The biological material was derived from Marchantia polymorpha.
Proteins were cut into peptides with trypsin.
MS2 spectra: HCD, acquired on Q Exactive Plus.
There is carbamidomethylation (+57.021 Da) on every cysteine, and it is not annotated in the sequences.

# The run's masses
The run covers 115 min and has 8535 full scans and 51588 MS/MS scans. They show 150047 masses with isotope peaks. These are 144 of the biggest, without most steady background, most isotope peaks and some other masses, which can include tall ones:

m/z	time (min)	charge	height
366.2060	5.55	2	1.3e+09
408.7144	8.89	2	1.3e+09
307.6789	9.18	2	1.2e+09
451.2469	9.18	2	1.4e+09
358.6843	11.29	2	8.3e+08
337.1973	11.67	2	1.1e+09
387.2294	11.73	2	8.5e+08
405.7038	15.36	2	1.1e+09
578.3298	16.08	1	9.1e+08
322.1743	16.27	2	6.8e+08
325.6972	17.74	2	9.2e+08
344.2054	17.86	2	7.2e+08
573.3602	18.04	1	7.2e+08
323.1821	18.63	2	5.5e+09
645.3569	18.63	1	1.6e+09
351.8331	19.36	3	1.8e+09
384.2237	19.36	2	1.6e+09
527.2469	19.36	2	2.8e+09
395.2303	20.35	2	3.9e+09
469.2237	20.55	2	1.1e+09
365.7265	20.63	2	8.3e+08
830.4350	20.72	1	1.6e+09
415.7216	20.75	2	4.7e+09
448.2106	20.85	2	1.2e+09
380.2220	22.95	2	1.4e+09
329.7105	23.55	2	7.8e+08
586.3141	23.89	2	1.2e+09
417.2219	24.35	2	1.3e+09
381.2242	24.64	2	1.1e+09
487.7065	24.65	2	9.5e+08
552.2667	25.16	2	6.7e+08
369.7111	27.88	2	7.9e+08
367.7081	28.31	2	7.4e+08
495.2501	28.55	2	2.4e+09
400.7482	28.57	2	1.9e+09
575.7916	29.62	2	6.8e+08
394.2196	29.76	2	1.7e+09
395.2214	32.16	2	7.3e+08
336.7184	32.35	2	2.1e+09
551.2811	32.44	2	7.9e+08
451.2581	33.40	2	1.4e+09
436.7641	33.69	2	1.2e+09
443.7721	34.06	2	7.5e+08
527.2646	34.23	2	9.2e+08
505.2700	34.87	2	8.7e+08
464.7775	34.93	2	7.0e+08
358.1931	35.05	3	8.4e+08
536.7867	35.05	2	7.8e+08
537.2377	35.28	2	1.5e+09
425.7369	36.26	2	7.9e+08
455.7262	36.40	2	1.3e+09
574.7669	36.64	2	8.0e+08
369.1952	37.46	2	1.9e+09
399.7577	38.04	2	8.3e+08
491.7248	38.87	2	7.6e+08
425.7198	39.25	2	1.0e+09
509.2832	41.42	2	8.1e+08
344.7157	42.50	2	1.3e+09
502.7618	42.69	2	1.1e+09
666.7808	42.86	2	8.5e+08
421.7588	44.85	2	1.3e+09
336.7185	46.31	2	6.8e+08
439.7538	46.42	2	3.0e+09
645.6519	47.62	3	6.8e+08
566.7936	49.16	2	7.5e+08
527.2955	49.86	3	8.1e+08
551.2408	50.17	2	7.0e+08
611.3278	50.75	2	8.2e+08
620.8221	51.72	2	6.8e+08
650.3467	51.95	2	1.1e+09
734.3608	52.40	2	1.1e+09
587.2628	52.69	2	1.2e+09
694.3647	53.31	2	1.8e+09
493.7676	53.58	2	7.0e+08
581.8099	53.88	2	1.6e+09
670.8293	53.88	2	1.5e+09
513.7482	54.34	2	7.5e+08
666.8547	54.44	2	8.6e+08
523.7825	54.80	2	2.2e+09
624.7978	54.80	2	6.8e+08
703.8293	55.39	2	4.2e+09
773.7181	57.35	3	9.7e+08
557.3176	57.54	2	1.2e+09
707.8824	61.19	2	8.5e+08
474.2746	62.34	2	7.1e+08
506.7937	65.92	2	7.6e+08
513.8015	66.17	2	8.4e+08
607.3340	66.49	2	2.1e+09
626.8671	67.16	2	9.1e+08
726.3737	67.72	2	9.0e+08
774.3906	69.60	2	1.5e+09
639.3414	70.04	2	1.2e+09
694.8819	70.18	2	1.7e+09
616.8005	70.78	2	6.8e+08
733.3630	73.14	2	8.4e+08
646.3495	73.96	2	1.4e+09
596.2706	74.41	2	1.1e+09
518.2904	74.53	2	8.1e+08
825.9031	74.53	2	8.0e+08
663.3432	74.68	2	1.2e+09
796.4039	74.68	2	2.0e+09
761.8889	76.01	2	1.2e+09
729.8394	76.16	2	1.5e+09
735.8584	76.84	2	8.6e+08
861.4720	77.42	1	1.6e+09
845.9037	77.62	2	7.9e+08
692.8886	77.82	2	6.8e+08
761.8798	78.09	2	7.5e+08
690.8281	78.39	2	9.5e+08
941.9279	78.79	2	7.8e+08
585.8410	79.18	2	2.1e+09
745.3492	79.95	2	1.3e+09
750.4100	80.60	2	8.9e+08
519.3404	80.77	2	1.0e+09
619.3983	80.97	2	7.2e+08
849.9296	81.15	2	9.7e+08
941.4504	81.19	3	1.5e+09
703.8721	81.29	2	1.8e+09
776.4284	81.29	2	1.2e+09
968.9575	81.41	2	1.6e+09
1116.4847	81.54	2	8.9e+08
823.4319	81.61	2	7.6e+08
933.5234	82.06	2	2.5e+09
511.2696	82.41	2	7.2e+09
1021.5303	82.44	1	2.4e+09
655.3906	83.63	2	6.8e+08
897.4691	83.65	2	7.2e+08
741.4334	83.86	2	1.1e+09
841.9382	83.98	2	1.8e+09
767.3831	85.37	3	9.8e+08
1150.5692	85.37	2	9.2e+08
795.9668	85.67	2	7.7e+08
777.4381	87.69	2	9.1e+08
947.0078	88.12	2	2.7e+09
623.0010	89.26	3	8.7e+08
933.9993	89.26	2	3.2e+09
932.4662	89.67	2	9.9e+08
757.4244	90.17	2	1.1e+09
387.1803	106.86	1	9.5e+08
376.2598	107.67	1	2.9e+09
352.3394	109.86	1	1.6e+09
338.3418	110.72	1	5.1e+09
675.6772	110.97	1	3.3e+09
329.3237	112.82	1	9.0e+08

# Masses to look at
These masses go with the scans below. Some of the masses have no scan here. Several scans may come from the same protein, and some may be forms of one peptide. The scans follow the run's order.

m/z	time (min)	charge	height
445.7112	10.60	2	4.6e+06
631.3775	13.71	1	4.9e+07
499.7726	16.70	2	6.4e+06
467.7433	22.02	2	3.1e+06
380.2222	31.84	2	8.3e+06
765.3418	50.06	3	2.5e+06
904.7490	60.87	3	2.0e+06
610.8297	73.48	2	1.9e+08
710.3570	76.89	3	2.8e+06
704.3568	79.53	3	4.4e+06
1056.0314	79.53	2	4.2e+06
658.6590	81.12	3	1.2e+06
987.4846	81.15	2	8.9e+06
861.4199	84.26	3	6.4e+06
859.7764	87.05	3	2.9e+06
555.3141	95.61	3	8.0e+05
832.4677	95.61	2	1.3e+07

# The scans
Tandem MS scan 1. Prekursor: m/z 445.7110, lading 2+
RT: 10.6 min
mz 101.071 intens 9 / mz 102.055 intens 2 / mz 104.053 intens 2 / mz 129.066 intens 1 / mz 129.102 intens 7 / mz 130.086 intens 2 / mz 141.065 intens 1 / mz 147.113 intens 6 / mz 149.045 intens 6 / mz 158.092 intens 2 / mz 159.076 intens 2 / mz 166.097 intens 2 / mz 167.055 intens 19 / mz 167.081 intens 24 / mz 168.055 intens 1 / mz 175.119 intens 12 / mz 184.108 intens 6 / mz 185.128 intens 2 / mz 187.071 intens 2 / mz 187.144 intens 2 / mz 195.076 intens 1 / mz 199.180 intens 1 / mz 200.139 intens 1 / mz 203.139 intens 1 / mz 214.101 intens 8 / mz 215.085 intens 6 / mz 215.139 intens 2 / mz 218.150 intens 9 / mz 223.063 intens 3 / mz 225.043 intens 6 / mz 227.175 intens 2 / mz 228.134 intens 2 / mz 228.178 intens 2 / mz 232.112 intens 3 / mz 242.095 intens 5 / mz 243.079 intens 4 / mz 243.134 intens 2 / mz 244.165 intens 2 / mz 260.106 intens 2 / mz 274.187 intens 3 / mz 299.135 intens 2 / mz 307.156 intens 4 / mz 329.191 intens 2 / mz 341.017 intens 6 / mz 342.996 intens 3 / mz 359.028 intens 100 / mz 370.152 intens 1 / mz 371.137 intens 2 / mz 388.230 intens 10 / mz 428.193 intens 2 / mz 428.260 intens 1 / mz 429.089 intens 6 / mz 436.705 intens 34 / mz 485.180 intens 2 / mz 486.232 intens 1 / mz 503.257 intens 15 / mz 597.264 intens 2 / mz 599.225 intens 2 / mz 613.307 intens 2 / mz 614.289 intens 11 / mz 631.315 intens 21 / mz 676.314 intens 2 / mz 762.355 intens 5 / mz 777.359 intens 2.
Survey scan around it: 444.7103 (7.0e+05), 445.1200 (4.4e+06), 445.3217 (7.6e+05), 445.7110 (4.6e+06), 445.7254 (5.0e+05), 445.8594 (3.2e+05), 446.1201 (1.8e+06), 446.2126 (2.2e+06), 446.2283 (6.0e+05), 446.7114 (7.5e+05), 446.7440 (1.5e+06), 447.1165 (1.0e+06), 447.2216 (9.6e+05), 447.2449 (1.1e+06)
Interpreted peaks: {"a1+": 101.071, "imm(M)": 104.053, "y1-NH3+": 158.092, "y1+": 175.119, "a2+": 232.112, "b2-H2O+": 242.095, "b2-NH3+": 243.079, "b2+": 260.106, "y2+": 274.187, "y5-H2O++": 307.156, "b3-H2O+": 370.152, "b3-NH3+": 371.137, "y3+": 388.230, "p-H2O++": 436.705, "b4-H2O+": 485.180, "y4-NH3+": 486.232, "y4+": 503.257, "b5-H2O+": 599.225, "y5-H2O+": 613.307, "y5-NH3+": 614.289, "y5+": 631.315, "y6+": 762.355}
Candidate: QMQDNVR
Est. probability: 99%
Protein: Exocyst complex component SEC5 (Mp_4g01630, A0AAF6B586)

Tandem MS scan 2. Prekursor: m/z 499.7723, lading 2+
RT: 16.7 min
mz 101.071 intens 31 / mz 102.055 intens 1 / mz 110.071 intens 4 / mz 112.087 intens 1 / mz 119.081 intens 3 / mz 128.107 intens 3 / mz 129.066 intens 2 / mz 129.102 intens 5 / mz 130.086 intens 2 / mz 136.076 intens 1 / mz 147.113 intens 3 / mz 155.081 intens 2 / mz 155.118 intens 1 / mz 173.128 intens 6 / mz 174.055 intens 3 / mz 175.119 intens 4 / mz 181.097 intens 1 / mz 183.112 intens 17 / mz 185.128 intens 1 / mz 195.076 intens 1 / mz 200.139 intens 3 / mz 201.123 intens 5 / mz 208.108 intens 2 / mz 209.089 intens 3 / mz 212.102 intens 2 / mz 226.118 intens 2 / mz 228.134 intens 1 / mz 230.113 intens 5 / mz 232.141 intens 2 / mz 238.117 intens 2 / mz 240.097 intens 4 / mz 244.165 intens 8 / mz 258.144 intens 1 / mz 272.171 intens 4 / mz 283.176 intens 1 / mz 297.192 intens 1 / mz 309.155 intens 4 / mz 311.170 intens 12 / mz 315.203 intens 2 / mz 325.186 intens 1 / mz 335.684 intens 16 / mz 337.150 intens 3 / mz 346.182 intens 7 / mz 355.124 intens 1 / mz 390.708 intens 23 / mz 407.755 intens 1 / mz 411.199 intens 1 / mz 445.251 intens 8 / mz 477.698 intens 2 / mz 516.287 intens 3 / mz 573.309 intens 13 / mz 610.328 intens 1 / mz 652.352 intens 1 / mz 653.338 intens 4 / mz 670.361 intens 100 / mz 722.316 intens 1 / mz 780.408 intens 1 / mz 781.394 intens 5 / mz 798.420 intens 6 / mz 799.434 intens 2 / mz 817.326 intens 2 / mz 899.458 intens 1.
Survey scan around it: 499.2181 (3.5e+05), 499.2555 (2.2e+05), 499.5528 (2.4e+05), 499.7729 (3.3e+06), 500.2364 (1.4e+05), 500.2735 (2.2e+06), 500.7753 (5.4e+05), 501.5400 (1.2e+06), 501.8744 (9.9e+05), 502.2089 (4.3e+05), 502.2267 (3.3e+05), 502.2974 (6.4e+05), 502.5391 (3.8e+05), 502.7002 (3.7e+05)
Interpreted peaks: {"imm(Q)": 101.071, "imm(R-NH3)": 112.087, "int. GA": 129.066, "int. PG": 155.081, "a2+": 173.128, "y1+": 175.119, "b2-H2O+": 183.112, "b2+": 201.123, "int. TQ-H2O": 212.102, "int. QP": 226.118, "int. GAV": 228.134, "int. TQ": 230.113, "y2+": 232.141, "b3-H2O+": 311.170, "int. PGAV": 325.186, "y7++": 335.684, "y3+": 346.182, "y4+": 445.251, "y5+": 516.287, "y6+": 573.309, "y7-NH3+": 653.338, "y7+": 670.361, "y8-NH3+": 781.394, "y8+": 798.420, "y9+": 899.458}
Candidate: VTQPGAVNGR
Est. probability: 99%
Protein: Exocyst complex component SEC5 (Mp_4g01630, A0AAF6B586)

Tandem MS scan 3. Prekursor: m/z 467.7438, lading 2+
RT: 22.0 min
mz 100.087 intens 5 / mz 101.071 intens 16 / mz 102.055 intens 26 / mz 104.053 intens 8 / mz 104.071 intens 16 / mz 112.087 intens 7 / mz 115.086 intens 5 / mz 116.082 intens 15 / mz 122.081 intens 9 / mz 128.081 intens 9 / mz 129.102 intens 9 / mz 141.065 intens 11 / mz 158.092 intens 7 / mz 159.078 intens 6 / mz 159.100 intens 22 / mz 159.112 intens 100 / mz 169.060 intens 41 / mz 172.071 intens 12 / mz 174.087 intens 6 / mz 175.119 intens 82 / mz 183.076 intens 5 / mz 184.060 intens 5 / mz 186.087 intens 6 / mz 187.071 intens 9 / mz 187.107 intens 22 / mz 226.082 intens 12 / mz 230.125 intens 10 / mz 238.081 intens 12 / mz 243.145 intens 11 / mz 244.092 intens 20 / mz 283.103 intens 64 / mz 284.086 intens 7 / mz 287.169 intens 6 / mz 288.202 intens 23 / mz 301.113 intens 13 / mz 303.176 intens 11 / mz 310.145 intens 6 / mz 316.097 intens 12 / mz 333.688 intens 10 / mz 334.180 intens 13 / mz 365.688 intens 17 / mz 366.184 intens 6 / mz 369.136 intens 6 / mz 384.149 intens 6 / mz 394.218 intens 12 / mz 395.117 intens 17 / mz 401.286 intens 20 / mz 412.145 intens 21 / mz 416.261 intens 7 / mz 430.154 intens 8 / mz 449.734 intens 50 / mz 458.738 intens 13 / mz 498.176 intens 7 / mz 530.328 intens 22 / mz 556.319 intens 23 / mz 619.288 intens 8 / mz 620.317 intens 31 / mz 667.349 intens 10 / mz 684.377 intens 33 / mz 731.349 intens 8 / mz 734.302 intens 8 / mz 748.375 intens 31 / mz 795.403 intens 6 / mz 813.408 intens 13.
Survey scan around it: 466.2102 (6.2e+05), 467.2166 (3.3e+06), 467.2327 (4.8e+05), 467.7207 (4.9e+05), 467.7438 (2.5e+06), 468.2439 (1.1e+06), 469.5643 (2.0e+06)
Interpreted peaks: {"imm(Q)": 101.071, "imm(M)": 104.053, "imm(R-NH3)": 112.087, "y1-NH3+": 158.092, "a2+": 159.112, "y1+": 175.119, "b2+": 187.107, "a3+": 287.169, "y2+": 303.176, "y3+": 416.261, "p-H2O++": 458.738, "y5-CH4SO+": 556.319, "y5+": 620.317, "y6-CH4SO+": 684.377, "y6-NH3+": 731.349, "y6+": 748.375}
Candidate: SVQGM[+15.9949]LQR
Est. probability: 98%
Protein: Exocyst complex component SEC5 (Mp_4g01630, A0AAF6B586)

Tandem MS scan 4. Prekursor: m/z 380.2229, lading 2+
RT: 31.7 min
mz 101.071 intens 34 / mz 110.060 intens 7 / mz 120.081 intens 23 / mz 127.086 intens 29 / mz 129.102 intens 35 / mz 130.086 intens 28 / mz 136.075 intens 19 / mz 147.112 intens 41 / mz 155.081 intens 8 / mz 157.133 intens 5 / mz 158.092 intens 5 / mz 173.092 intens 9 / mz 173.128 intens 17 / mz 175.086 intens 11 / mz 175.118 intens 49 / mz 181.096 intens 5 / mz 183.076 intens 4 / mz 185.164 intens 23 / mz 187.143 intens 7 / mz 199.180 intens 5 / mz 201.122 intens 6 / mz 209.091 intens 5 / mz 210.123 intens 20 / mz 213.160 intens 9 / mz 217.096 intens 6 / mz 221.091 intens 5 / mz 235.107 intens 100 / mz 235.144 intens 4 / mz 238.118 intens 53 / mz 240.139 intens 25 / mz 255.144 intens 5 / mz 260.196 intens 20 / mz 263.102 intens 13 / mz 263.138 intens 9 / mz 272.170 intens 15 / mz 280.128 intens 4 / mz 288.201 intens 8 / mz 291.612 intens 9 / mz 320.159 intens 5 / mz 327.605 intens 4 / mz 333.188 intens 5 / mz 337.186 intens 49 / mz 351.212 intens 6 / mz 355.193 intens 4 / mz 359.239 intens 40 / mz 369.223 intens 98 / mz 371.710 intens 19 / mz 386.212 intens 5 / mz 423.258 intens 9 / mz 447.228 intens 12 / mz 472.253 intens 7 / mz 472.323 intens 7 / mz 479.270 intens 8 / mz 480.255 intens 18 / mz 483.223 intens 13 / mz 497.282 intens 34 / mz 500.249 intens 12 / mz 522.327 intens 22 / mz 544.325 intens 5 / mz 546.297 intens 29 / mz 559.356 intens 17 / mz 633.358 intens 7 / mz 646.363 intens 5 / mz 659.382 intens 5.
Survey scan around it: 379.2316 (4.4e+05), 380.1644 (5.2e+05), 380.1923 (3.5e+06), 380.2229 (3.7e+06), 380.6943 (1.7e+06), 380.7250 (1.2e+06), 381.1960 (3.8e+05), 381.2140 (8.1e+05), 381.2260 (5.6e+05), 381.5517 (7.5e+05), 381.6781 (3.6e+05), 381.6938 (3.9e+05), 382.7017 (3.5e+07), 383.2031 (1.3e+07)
Interpreted peaks: {"y1-NH3+": 158.092, "a2+": 173.092, "y1+": 175.118, "b2-H2O+": 183.076, "y2+": 288.201, "y3+": 359.239, "p-NH3++": 371.710, "y4+": 472.323, "y5+": 559.356}
Candidate: EASIALR
Est. probability: 45%
Competing matches: EASLAIR - 45%
Mass alone cannot separate the I and L versions.
Protein: Exocyst complex component SEC5 (Mp_4g01630, A0AAF6B586)

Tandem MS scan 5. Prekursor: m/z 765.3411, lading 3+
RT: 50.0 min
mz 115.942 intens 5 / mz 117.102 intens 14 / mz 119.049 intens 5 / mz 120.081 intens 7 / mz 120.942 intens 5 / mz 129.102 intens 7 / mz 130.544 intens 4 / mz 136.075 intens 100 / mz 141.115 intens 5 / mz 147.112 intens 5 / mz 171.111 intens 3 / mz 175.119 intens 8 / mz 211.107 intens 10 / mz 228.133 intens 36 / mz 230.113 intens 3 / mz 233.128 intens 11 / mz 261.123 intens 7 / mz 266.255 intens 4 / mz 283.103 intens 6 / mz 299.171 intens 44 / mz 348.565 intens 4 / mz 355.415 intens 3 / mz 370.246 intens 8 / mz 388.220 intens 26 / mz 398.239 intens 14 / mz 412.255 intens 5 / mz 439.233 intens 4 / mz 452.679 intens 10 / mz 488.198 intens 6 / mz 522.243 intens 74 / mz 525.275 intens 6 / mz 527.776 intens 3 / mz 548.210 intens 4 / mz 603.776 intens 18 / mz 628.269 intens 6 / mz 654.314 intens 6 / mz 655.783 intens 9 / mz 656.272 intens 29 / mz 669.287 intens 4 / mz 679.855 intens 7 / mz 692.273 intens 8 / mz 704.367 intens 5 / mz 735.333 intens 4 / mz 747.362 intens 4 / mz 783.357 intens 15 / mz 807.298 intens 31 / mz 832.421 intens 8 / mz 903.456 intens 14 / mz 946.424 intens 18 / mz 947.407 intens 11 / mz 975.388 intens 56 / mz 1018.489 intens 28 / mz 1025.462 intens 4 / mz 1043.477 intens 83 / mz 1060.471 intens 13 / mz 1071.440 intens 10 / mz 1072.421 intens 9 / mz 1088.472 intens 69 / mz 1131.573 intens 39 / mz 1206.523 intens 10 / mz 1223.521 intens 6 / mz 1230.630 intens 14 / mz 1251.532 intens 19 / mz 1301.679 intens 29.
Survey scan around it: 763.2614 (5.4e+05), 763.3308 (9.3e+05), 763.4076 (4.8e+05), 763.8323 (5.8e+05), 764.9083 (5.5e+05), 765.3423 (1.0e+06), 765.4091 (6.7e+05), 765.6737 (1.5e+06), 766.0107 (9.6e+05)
Interpreted peaks: {"y1-H2O+": 129.102, "imm(Y)": 136.075, "y1+": 147.112, "int. YP-CO": 233.128, "int. YP": 261.123, "b3+": 283.103, "y4+": 388.220, "b9++": 452.679, "b10++": 488.198, "y9++": 522.243, "y5+": 525.275, "y10++": 603.776, "y6+": 654.314, "b7+": 692.273, "y7+": 783.357, "b8+": 807.298, "y8+": 946.424, "b10+": 975.388, "y9-H2O+": 1025.462, "y9+": 1043.477, "a11+": 1060.471, "b11-NH3+": 1071.440, "b11+": 1088.472, "b12+": 1251.532}
Candidate: [-17.0265]-QNGASNHDPALYPYEEHPGSK
Est. probability: 99%
Protein: Exocyst complex component SEC5 (Mp_4g01630, A0AAF6B586)

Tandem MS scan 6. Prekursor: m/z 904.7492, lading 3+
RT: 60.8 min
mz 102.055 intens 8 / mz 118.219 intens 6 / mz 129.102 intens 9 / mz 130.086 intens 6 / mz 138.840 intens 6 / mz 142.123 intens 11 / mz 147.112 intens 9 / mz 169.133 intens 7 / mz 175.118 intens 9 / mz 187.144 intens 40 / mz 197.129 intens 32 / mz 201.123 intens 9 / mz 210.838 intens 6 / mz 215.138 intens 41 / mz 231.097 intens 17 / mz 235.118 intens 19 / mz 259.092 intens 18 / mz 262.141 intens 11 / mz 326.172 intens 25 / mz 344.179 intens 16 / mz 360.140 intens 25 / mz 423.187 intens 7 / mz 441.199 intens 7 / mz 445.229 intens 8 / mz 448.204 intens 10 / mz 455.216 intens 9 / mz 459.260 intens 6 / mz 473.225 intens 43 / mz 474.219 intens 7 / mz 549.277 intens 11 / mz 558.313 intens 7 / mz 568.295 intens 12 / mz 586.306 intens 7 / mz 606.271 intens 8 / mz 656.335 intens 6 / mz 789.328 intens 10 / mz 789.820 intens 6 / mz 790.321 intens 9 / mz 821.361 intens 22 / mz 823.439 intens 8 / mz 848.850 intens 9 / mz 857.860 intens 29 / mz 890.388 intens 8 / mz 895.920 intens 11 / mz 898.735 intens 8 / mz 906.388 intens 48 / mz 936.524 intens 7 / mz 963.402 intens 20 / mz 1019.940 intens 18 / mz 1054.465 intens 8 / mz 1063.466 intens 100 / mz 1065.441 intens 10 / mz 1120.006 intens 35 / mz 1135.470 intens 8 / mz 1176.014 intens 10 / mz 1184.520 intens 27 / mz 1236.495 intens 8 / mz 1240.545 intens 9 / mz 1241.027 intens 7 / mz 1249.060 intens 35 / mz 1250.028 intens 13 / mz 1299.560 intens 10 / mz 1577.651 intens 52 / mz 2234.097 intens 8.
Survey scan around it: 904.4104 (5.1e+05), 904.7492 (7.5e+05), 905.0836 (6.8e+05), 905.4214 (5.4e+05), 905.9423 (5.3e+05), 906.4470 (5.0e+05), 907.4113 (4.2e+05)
Interpreted peaks: {"imm(E)": 102.055, "y1-H2O+": 129.102, "y1-NH3+": 130.086, "y1+": 147.112, "a2+": 187.144, "b2-H2O+": 197.129, "int. IS": 201.123, "b2+": 215.138, "int. TE": 231.097, "int. PH": 235.118, "int. EE": 259.092, "y2+": 262.141, "b3-H2O+": 326.172, "b3+": 344.179, "int. TEE": 360.140, "a4+": 445.229, "y4+": 448.204, "b4-H2O+": 455.216, "b4+": 473.225, "a5+": 558.313, "b5-H2O+": 568.295, "b5+": 586.306, "y6+": 606.271, "y17++": 789.328, "y9+": 821.361, "y18-H2O++": 848.850, "y18++": 857.860, "p-NH3+++": 898.735, "y19++": 906.388, "y20++": 963.402, "y21++": 1019.940, "y22-H2O++": 1054.465, "y22++": 1063.466, "y23++": 1120.006, "y13+": 1135.470, "y24-NH3++": 1176.014, "y24++": 1184.520, "y25-NH3++": 1240.545, "y25++": 1249.060, "y26++": 1299.560, "y17+": 1577.651}
Candidate: LTEEISLNPHPEDTAGGEGGTSAGEDK selected as M+1
Est. probability: 99%
Protein: Exocyst complex component SEC5 (Mp_4g01630, A0AAF6B586)

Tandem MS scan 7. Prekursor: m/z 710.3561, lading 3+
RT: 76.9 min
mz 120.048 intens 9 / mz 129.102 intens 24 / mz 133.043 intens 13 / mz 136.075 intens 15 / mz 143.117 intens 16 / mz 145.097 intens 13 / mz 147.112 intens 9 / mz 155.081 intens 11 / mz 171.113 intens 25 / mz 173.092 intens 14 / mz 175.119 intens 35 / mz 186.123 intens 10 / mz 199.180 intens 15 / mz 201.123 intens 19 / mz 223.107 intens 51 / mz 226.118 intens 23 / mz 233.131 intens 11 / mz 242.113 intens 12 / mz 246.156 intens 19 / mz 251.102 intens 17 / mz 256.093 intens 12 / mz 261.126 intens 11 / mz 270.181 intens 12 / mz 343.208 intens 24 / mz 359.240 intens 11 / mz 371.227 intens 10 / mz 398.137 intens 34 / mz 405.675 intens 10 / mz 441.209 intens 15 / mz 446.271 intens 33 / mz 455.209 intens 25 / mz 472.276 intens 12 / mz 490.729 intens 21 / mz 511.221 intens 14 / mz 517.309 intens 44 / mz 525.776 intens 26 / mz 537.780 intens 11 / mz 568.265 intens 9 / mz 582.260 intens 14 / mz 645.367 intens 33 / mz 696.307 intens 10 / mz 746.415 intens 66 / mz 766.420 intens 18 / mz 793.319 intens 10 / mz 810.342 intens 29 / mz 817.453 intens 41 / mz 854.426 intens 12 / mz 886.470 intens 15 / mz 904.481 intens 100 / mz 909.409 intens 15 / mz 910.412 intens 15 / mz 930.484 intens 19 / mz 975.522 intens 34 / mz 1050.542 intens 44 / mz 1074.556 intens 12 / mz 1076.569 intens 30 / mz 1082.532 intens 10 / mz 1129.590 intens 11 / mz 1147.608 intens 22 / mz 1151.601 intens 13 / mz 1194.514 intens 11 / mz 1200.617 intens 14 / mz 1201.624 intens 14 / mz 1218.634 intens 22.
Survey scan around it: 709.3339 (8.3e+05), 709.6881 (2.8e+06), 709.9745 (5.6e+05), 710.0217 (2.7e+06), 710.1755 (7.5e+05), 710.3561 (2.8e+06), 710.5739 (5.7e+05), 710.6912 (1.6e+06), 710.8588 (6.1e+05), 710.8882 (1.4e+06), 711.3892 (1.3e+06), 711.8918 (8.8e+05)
Interpreted peaks: {"imm(Y)": 136.075, "int. VA-CO": 143.117, "int. AT-CO": 145.097, "int. AT-H2O": 155.081, "int. VA": 171.113, "int. AT": 173.092, "y1+": 175.119, "int. SI": 201.123, "a2+": 223.107, "int. M[+15.9949]L-CO": 233.131, "y2+": 246.156, "b2+": 251.102, "int. M[+15.9949]L": 261.126, "y3+": 359.240, "b3+": 398.137, "y4+": 446.271, "b4+": 511.221, "y5+": 517.309, "b5+": 582.260, "y6+": 645.367, "b6+": 696.307, "y7+": 746.415, "b7-NH3+": 793.319, "b7+": 810.342, "y8+": 817.453, "y9-H2O+": 886.470, "y9+": 904.481, "b8+": 909.409, "b8+ 13C": 910.412, "y10+": 975.522, "y11+": 1076.569, "y12-H2O+": 1129.590, "y12+": 1147.608, "y13-NH3+": 1201.624, "y13+": 1218.634}
Candidate: SYM[+15.9949]LANNVAATASATQASIAR selected as M+2
Est. probability: 99%
Protein: Eukaryotic translation initiation factor 3 subunit E (AXG93_3960s1480, A0A176VI58)

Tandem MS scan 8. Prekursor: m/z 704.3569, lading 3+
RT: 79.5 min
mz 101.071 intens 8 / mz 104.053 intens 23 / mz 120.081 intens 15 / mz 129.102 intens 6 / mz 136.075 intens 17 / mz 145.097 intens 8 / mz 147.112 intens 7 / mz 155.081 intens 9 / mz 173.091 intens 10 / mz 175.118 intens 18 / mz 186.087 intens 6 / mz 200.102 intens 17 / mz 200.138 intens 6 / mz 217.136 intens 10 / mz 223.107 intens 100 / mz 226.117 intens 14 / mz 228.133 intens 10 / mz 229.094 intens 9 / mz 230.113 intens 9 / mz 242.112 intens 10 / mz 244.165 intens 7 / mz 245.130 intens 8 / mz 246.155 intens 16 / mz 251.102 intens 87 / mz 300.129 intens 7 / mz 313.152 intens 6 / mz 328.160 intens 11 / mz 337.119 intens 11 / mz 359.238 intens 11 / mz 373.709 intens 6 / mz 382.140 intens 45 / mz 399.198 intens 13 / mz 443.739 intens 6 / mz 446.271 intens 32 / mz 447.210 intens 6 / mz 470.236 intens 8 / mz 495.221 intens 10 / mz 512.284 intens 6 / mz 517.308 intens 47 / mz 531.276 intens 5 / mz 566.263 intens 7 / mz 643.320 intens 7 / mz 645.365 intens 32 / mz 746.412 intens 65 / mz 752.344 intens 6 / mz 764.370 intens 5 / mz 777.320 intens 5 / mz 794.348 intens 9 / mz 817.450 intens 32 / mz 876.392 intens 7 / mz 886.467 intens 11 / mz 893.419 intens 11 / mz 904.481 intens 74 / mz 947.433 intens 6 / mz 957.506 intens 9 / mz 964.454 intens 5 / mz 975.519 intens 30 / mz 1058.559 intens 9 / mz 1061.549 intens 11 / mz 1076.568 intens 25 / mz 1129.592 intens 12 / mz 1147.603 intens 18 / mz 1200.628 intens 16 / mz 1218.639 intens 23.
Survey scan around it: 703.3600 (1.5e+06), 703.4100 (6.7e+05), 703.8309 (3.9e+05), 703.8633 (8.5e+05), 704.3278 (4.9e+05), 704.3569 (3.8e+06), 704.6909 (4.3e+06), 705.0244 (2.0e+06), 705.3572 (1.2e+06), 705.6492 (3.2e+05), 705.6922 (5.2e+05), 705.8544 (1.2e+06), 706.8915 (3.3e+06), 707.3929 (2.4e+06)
Interpreted peaks: {"imm(Q)": 101.071, "imm(M)": 104.053, "imm(Y)": 136.075, "int. AT-CO": 145.097, "int. AT-H2O": 155.081, "int. AT": 173.091, "y1+": 175.118, "int. AN": 186.087, "int. QA": 200.102, "int. ML-CO": 217.136, "a2+": 223.107, "int. NN": 229.094, "int. TQ": 230.113, "int. ML": 245.130, "y2+": 246.155, "b2+": 251.102, "int. ANN": 300.129, "int. NNV": 328.160, "y3+": 359.238, "y7++": 373.709, "b3+": 382.140, "int. ANNV": 399.198, "y9-H2O++": 443.739, "y4+": 446.271, "b4+": 495.221, "y5+": 517.308, "b5+": 566.263, "y6+": 645.365, "y7+": 746.412, "b7-NH3+": 777.320, "b7+": 794.348, "y8+": 817.450, "b8-NH3+": 876.392, "y9-H2O+": 886.467, "b8+": 893.419, "y9+": 904.481, "b9-NH3+": 947.433, "y10-H2O+": 957.506, "b9+": 964.454, "y10+": 975.519, "y11-H2O+": 1058.559, "y11+": 1076.568, "y12-H2O+": 1129.592, "y12+": 1147.603, "y13-H2O+": 1200.628, "y13+": 1218.639}
Candidate: SYMLANNVAATASATQASIAR
Est. probability: 99%
Protein: Eukaryotic translation initiation factor 3 subunit E (AXG93_3960s1480, A0A176VI58)

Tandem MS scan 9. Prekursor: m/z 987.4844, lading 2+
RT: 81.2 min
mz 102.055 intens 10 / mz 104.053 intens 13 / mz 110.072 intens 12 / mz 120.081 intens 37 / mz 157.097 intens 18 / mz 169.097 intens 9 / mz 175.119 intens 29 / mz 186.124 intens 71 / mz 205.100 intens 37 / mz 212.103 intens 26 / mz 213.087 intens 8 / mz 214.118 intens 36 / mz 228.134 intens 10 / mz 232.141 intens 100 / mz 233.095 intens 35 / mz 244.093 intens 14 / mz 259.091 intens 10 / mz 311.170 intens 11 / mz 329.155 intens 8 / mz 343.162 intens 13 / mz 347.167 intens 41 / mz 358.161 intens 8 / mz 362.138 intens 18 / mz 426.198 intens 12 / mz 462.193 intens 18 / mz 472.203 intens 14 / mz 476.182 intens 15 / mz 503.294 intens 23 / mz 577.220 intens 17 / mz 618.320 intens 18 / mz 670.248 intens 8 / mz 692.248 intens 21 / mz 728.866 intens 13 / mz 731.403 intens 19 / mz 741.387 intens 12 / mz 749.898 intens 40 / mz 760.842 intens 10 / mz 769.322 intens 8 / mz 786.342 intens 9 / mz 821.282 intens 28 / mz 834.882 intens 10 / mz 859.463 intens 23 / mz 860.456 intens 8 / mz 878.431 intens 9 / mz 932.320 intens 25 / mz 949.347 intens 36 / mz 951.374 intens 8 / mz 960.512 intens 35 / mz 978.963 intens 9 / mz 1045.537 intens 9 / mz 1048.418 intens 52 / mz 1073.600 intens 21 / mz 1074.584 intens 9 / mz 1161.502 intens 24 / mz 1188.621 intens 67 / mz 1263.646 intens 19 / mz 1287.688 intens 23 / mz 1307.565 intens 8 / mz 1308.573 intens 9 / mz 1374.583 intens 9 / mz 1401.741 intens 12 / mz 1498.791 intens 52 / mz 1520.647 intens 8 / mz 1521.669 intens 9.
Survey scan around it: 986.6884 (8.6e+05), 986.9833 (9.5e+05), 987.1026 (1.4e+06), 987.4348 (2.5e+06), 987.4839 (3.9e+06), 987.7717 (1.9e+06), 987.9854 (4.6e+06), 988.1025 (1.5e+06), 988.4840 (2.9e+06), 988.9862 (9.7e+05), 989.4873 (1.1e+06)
Interpreted peaks: {"imm(E)": 102.055, "imm(M)": 104.053, "y1+": 175.119, "a2+": 205.100, "b2+": 233.095, "int. PNV": 311.170, "int. LDN": 343.162, "b3+": 362.138, "int. PNVD": 426.198, "b4+": 476.182, "y4+": 503.294, "y5+": 618.320, "b6-NH3+": 670.248, "y6+": 731.403, "y13-NH3++": 741.387, "y13++": 749.898, "b7-NH3+": 769.322, "b7+": 786.342, "y7+": 859.463, "y8+": 960.512, "p-NH3++": 978.963, "y9+": 1073.600, "y10+": 1188.621, "y11+": 1287.688, "y12+": 1401.741, "y13+": 1498.791}
Candidate: TMENPNVDLTQLDNTIR
Est. probability: 99%
Protein: Exocyst complex component SEC5 (Mp_4g01630, A0AAF6B586)

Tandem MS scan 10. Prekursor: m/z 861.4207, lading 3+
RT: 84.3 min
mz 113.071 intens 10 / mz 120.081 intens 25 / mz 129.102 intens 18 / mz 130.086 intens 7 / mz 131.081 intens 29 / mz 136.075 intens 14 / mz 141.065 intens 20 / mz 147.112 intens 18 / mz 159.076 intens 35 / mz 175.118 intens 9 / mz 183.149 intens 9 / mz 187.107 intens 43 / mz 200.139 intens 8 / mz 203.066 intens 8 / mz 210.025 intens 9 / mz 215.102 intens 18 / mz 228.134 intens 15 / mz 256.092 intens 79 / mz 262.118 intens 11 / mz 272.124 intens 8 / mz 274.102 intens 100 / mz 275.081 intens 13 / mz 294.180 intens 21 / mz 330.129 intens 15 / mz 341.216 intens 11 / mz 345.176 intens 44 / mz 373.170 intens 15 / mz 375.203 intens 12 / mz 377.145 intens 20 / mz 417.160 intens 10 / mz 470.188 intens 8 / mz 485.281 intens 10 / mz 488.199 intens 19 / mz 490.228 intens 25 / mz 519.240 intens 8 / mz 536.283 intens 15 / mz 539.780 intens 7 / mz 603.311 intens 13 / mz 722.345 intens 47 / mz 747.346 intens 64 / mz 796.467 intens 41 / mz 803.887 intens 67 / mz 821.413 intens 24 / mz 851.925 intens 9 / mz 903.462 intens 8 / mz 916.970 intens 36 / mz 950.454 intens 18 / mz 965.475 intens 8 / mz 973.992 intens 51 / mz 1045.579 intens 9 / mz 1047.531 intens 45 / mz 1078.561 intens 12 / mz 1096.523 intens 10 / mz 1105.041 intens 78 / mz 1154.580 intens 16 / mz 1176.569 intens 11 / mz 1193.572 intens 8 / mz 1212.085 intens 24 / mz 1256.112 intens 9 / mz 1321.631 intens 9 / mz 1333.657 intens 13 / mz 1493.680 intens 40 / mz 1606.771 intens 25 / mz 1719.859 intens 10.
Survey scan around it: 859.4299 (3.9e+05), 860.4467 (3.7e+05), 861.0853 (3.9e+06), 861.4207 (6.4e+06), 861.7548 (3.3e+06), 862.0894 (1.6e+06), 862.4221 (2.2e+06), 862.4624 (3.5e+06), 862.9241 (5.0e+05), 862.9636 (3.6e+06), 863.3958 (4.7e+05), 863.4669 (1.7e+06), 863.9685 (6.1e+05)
Interpreted peaks: {"imm(F)": 120.081, "y1-H2O+": 129.102, "y1-NH3+": 130.086, "a2+": 131.081, "b2-H2O+": 141.065, "y1+": 147.112, "b2+": 159.076, "int. DV-CO": 187.107, "int. NL-CO": 200.139, "int. SD": 203.066, "int. DV": 215.102, "int. NL": 228.134, "b3-H2O+": 256.092, "int. FN": 262.118, "b3+": 274.102, "y2+": 294.180, "int. DVD": 330.129, "int. NLL": 341.216, "a4+": 345.176, "b4+": 373.170, "int. FNL": 375.203, "int. DFN": 377.145, "int. SDVD": 417.160, "b5-H2O+": 470.188, "b5+": 488.199, "int. DFNL": 490.228, "y4+": 536.283, "y9++": 539.780, "y6+": 722.345, "y13++": 747.346, "y14++": 803.887, "y7+": 821.413, "y15-NH3++": 851.925, "y16++": 916.970, "y8+": 950.454, "y17-NH3++": 965.475, "y17++": 973.992, "y18++": 1047.531, "y9+": 1078.561, "y19-NH3++": 1096.523, "y19++": 1105.041, "y20++": 1154.580, "y10+": 1193.572, "y21++": 1212.085, "y11+": 1321.631, "y13+": 1493.680, "y14+": 1606.771, "y15+": 1719.859}
Candidate: ASDVDFNLLLGDQDKEVGENQFK selected as M+1
Est. probability: 99%
Protein: Exocyst complex component SEC5 (Mp_4g01630, A0AAF6B586)

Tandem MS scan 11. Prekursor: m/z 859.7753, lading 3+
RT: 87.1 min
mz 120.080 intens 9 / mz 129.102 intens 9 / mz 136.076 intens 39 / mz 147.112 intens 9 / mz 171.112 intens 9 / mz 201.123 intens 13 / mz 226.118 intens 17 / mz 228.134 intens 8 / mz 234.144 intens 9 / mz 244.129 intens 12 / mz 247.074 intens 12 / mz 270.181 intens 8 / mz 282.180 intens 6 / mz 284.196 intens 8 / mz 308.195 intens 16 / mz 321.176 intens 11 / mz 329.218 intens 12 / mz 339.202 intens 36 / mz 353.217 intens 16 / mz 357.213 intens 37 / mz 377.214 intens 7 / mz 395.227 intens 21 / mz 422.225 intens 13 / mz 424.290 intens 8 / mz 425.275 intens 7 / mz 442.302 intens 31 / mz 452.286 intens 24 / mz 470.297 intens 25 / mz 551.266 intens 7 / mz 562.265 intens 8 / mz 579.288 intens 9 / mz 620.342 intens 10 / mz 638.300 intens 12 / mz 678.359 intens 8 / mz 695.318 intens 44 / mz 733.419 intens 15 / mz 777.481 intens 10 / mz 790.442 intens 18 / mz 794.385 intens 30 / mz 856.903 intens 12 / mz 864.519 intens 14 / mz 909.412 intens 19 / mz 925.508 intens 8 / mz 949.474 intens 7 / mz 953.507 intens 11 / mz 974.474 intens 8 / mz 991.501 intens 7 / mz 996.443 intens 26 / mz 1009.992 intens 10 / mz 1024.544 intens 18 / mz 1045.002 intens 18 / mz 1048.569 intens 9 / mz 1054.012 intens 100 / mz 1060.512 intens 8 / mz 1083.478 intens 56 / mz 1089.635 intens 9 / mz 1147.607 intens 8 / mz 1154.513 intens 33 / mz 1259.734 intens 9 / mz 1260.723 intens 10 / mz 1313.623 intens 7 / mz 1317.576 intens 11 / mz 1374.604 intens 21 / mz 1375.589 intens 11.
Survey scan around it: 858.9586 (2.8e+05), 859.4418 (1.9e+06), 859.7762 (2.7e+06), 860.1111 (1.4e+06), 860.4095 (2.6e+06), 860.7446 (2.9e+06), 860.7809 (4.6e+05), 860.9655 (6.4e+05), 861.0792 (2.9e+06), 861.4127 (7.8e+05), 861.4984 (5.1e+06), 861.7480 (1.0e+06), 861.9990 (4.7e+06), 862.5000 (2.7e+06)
Interpreted peaks: {"y1-H2O+": 129.102, "imm(Y)": 136.076, "y1+": 147.112, "int. GL": 171.112, "b2+": 201.123, "int. PQ": 226.118, "y2+": 234.144, "int. SVG": 244.129, "int. VGL": 270.181, "b3-H2O+": 282.180, "int. LPP": 308.195, "y3+": 321.176, "a4+": 329.218, "b4-H2O+": 339.202, "b4+": 357.213, "int. PPLS": 395.227, "y4+": 422.225, "a5+": 442.302, "b5-H2O+": 452.286, "b5+": 470.297, "y5+": 551.266, "int. PPLSPQ": 620.342, "y6+": 638.300, "y7+": 695.318, "b8+": 777.481, "y8+": 794.385, "y17++": 856.903, "b9+": 864.519, "y9+": 909.412, "y10+": 996.443, "y21-H2O++": 1045.002, "y21++": 1054.012, "y11+": 1083.478, "b11+": 1089.635, "y12+": 1154.513, "b13+": 1259.734, "y13+": 1317.576, "y14+": 1374.604}
Candidate: LSVGLPPLSPQLGYASSDVGSETSSK selected as M+1
Est. probability: 99%
Protein: Exocyst complex component SEC5 (Mp_4g01630, A0AAF6B586)

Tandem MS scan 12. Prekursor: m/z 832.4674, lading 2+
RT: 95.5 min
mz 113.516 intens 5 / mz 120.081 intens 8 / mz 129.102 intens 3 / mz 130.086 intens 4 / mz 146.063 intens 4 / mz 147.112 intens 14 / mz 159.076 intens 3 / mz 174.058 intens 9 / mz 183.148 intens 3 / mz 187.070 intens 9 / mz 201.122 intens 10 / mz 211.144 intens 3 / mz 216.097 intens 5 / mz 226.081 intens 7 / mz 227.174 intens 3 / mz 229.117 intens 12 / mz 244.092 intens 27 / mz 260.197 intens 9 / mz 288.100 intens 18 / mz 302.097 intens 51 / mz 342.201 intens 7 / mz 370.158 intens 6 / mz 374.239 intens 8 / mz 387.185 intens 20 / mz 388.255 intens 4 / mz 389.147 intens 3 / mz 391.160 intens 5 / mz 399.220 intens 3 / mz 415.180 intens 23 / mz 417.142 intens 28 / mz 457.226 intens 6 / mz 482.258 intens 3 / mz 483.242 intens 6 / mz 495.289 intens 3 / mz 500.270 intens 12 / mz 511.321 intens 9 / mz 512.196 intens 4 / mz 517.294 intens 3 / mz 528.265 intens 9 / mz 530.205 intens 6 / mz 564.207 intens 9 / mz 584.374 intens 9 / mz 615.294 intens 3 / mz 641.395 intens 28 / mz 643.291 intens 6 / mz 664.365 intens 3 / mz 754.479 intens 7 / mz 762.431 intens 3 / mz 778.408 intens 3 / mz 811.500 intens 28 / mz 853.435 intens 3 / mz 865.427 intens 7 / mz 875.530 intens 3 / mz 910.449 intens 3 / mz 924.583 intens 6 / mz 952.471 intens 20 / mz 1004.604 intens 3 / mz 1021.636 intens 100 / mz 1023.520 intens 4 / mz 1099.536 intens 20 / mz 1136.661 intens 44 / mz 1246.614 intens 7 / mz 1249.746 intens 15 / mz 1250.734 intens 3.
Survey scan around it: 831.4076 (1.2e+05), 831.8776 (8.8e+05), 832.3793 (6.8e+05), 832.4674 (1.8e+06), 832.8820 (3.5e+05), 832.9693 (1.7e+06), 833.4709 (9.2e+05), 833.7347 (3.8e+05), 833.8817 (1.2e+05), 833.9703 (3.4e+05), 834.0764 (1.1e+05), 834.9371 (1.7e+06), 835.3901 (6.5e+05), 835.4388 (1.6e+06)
Interpreted peaks: {"y1-H2O+": 129.102, "y1-NH3+": 130.086, "y1+": 147.112, "a2+": 159.076, "int. PL-CO": 183.148, "b2+": 187.070, "int. DL-CO": 201.122, "int. PL": 211.144, "int. LL": 227.174, "int. DL": 229.117, "y2+": 260.197, "b3+": 302.097, "int. DLL": 342.201, "y3+": 374.239, "a4+": 387.185, "b4+": 415.180, "int. DLLD": 457.226, "a5+": 500.270, "y10++": 511.321, "b5+": 528.265, "y5+": 584.374, "a6+": 615.294, "y6+": 641.395, "b6+": 643.291, "y7+": 754.479, "y8+": 811.500, "b9+": 910.449, "y9+": 924.583, "y10-NH3+": 1004.604, "y10+": 1021.636, "y11+": 1136.661, "y12+": 1249.746}
Candidate: GEDLLDPLGLGPINLK
Est. probability: 99%
Protein: Exocyst complex component SEC5 (Mp_4g01630, A0AAF6B586)

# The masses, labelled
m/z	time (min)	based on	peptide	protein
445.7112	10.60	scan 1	QMQDNVR	Exocyst complex component SEC5 (A0AAF6B586)
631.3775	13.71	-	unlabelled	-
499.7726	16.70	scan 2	VTQPGAVNGR	Exocyst complex component SEC5 (A0AAF6B586)
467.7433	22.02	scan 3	SVQGM[+15.9949]LQR	Exocyst complex component SEC5 (A0AAF6B586)
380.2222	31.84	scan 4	EASIALR (I or L uncertain)	Exocyst complex component SEC5 (A0AAF6B586)
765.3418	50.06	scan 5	[-17.0265]-QNGASNHDPALYPYEEHPGSK	Exocyst complex component SEC5 (A0AAF6B586)
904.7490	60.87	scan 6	LTEEISLNPHPEDTAGGEGGTSAGEDK selected as M+1	Exocyst complex component SEC5 (A0AAF6B586)
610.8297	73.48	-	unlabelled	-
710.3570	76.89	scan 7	SYM[+15.9949]LANNVAATASATQASIAR selected as M+2	Eukaryotic translation initiation factor 3 subunit E (A0A176VI58)
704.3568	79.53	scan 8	SYMLANNVAATASATQASIAR	Eukaryotic translation initiation factor 3 subunit E (A0A176VI58)
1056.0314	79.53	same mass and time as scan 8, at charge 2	SYMLANNVAATASATQASIAR	Eukaryotic translation initiation factor 3 subunit E (A0A176VI58)
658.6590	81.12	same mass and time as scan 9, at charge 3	TMENPNVDLTQLDNTIR	Exocyst complex component SEC5 (A0AAF6B586)
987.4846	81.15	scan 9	TMENPNVDLTQLDNTIR	Exocyst complex component SEC5 (A0AAF6B586)
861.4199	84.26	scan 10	ASDVDFNLLLGDQDKEVGENQFK selected as M+1	Exocyst complex component SEC5 (A0AAF6B586)
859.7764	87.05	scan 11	LSVGLPPLSPQLGYASSDVGSETSSK selected as M+1	Exocyst complex component SEC5 (A0AAF6B586)
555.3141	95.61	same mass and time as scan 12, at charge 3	GEDLLDPLGLGPINLK	Exocyst complex component SEC5 (A0AAF6B586)
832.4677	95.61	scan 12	GEDLLDPLGLGPINLK	Exocyst complex component SEC5 (A0AAF6B586)

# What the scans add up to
- Scans 1, 2, 3, 4, 5, 6, 9, 10, 11 and 12: 10 peptides of Exocyst complex component SEC5 (Mp_4g01630, A0AAF6B586). These scans cover residues 163-178, 335-342, 405-421, 486-508, 552-582, 740-746, 763-789, 989-995 and 1118-1143 of its 1178 residues.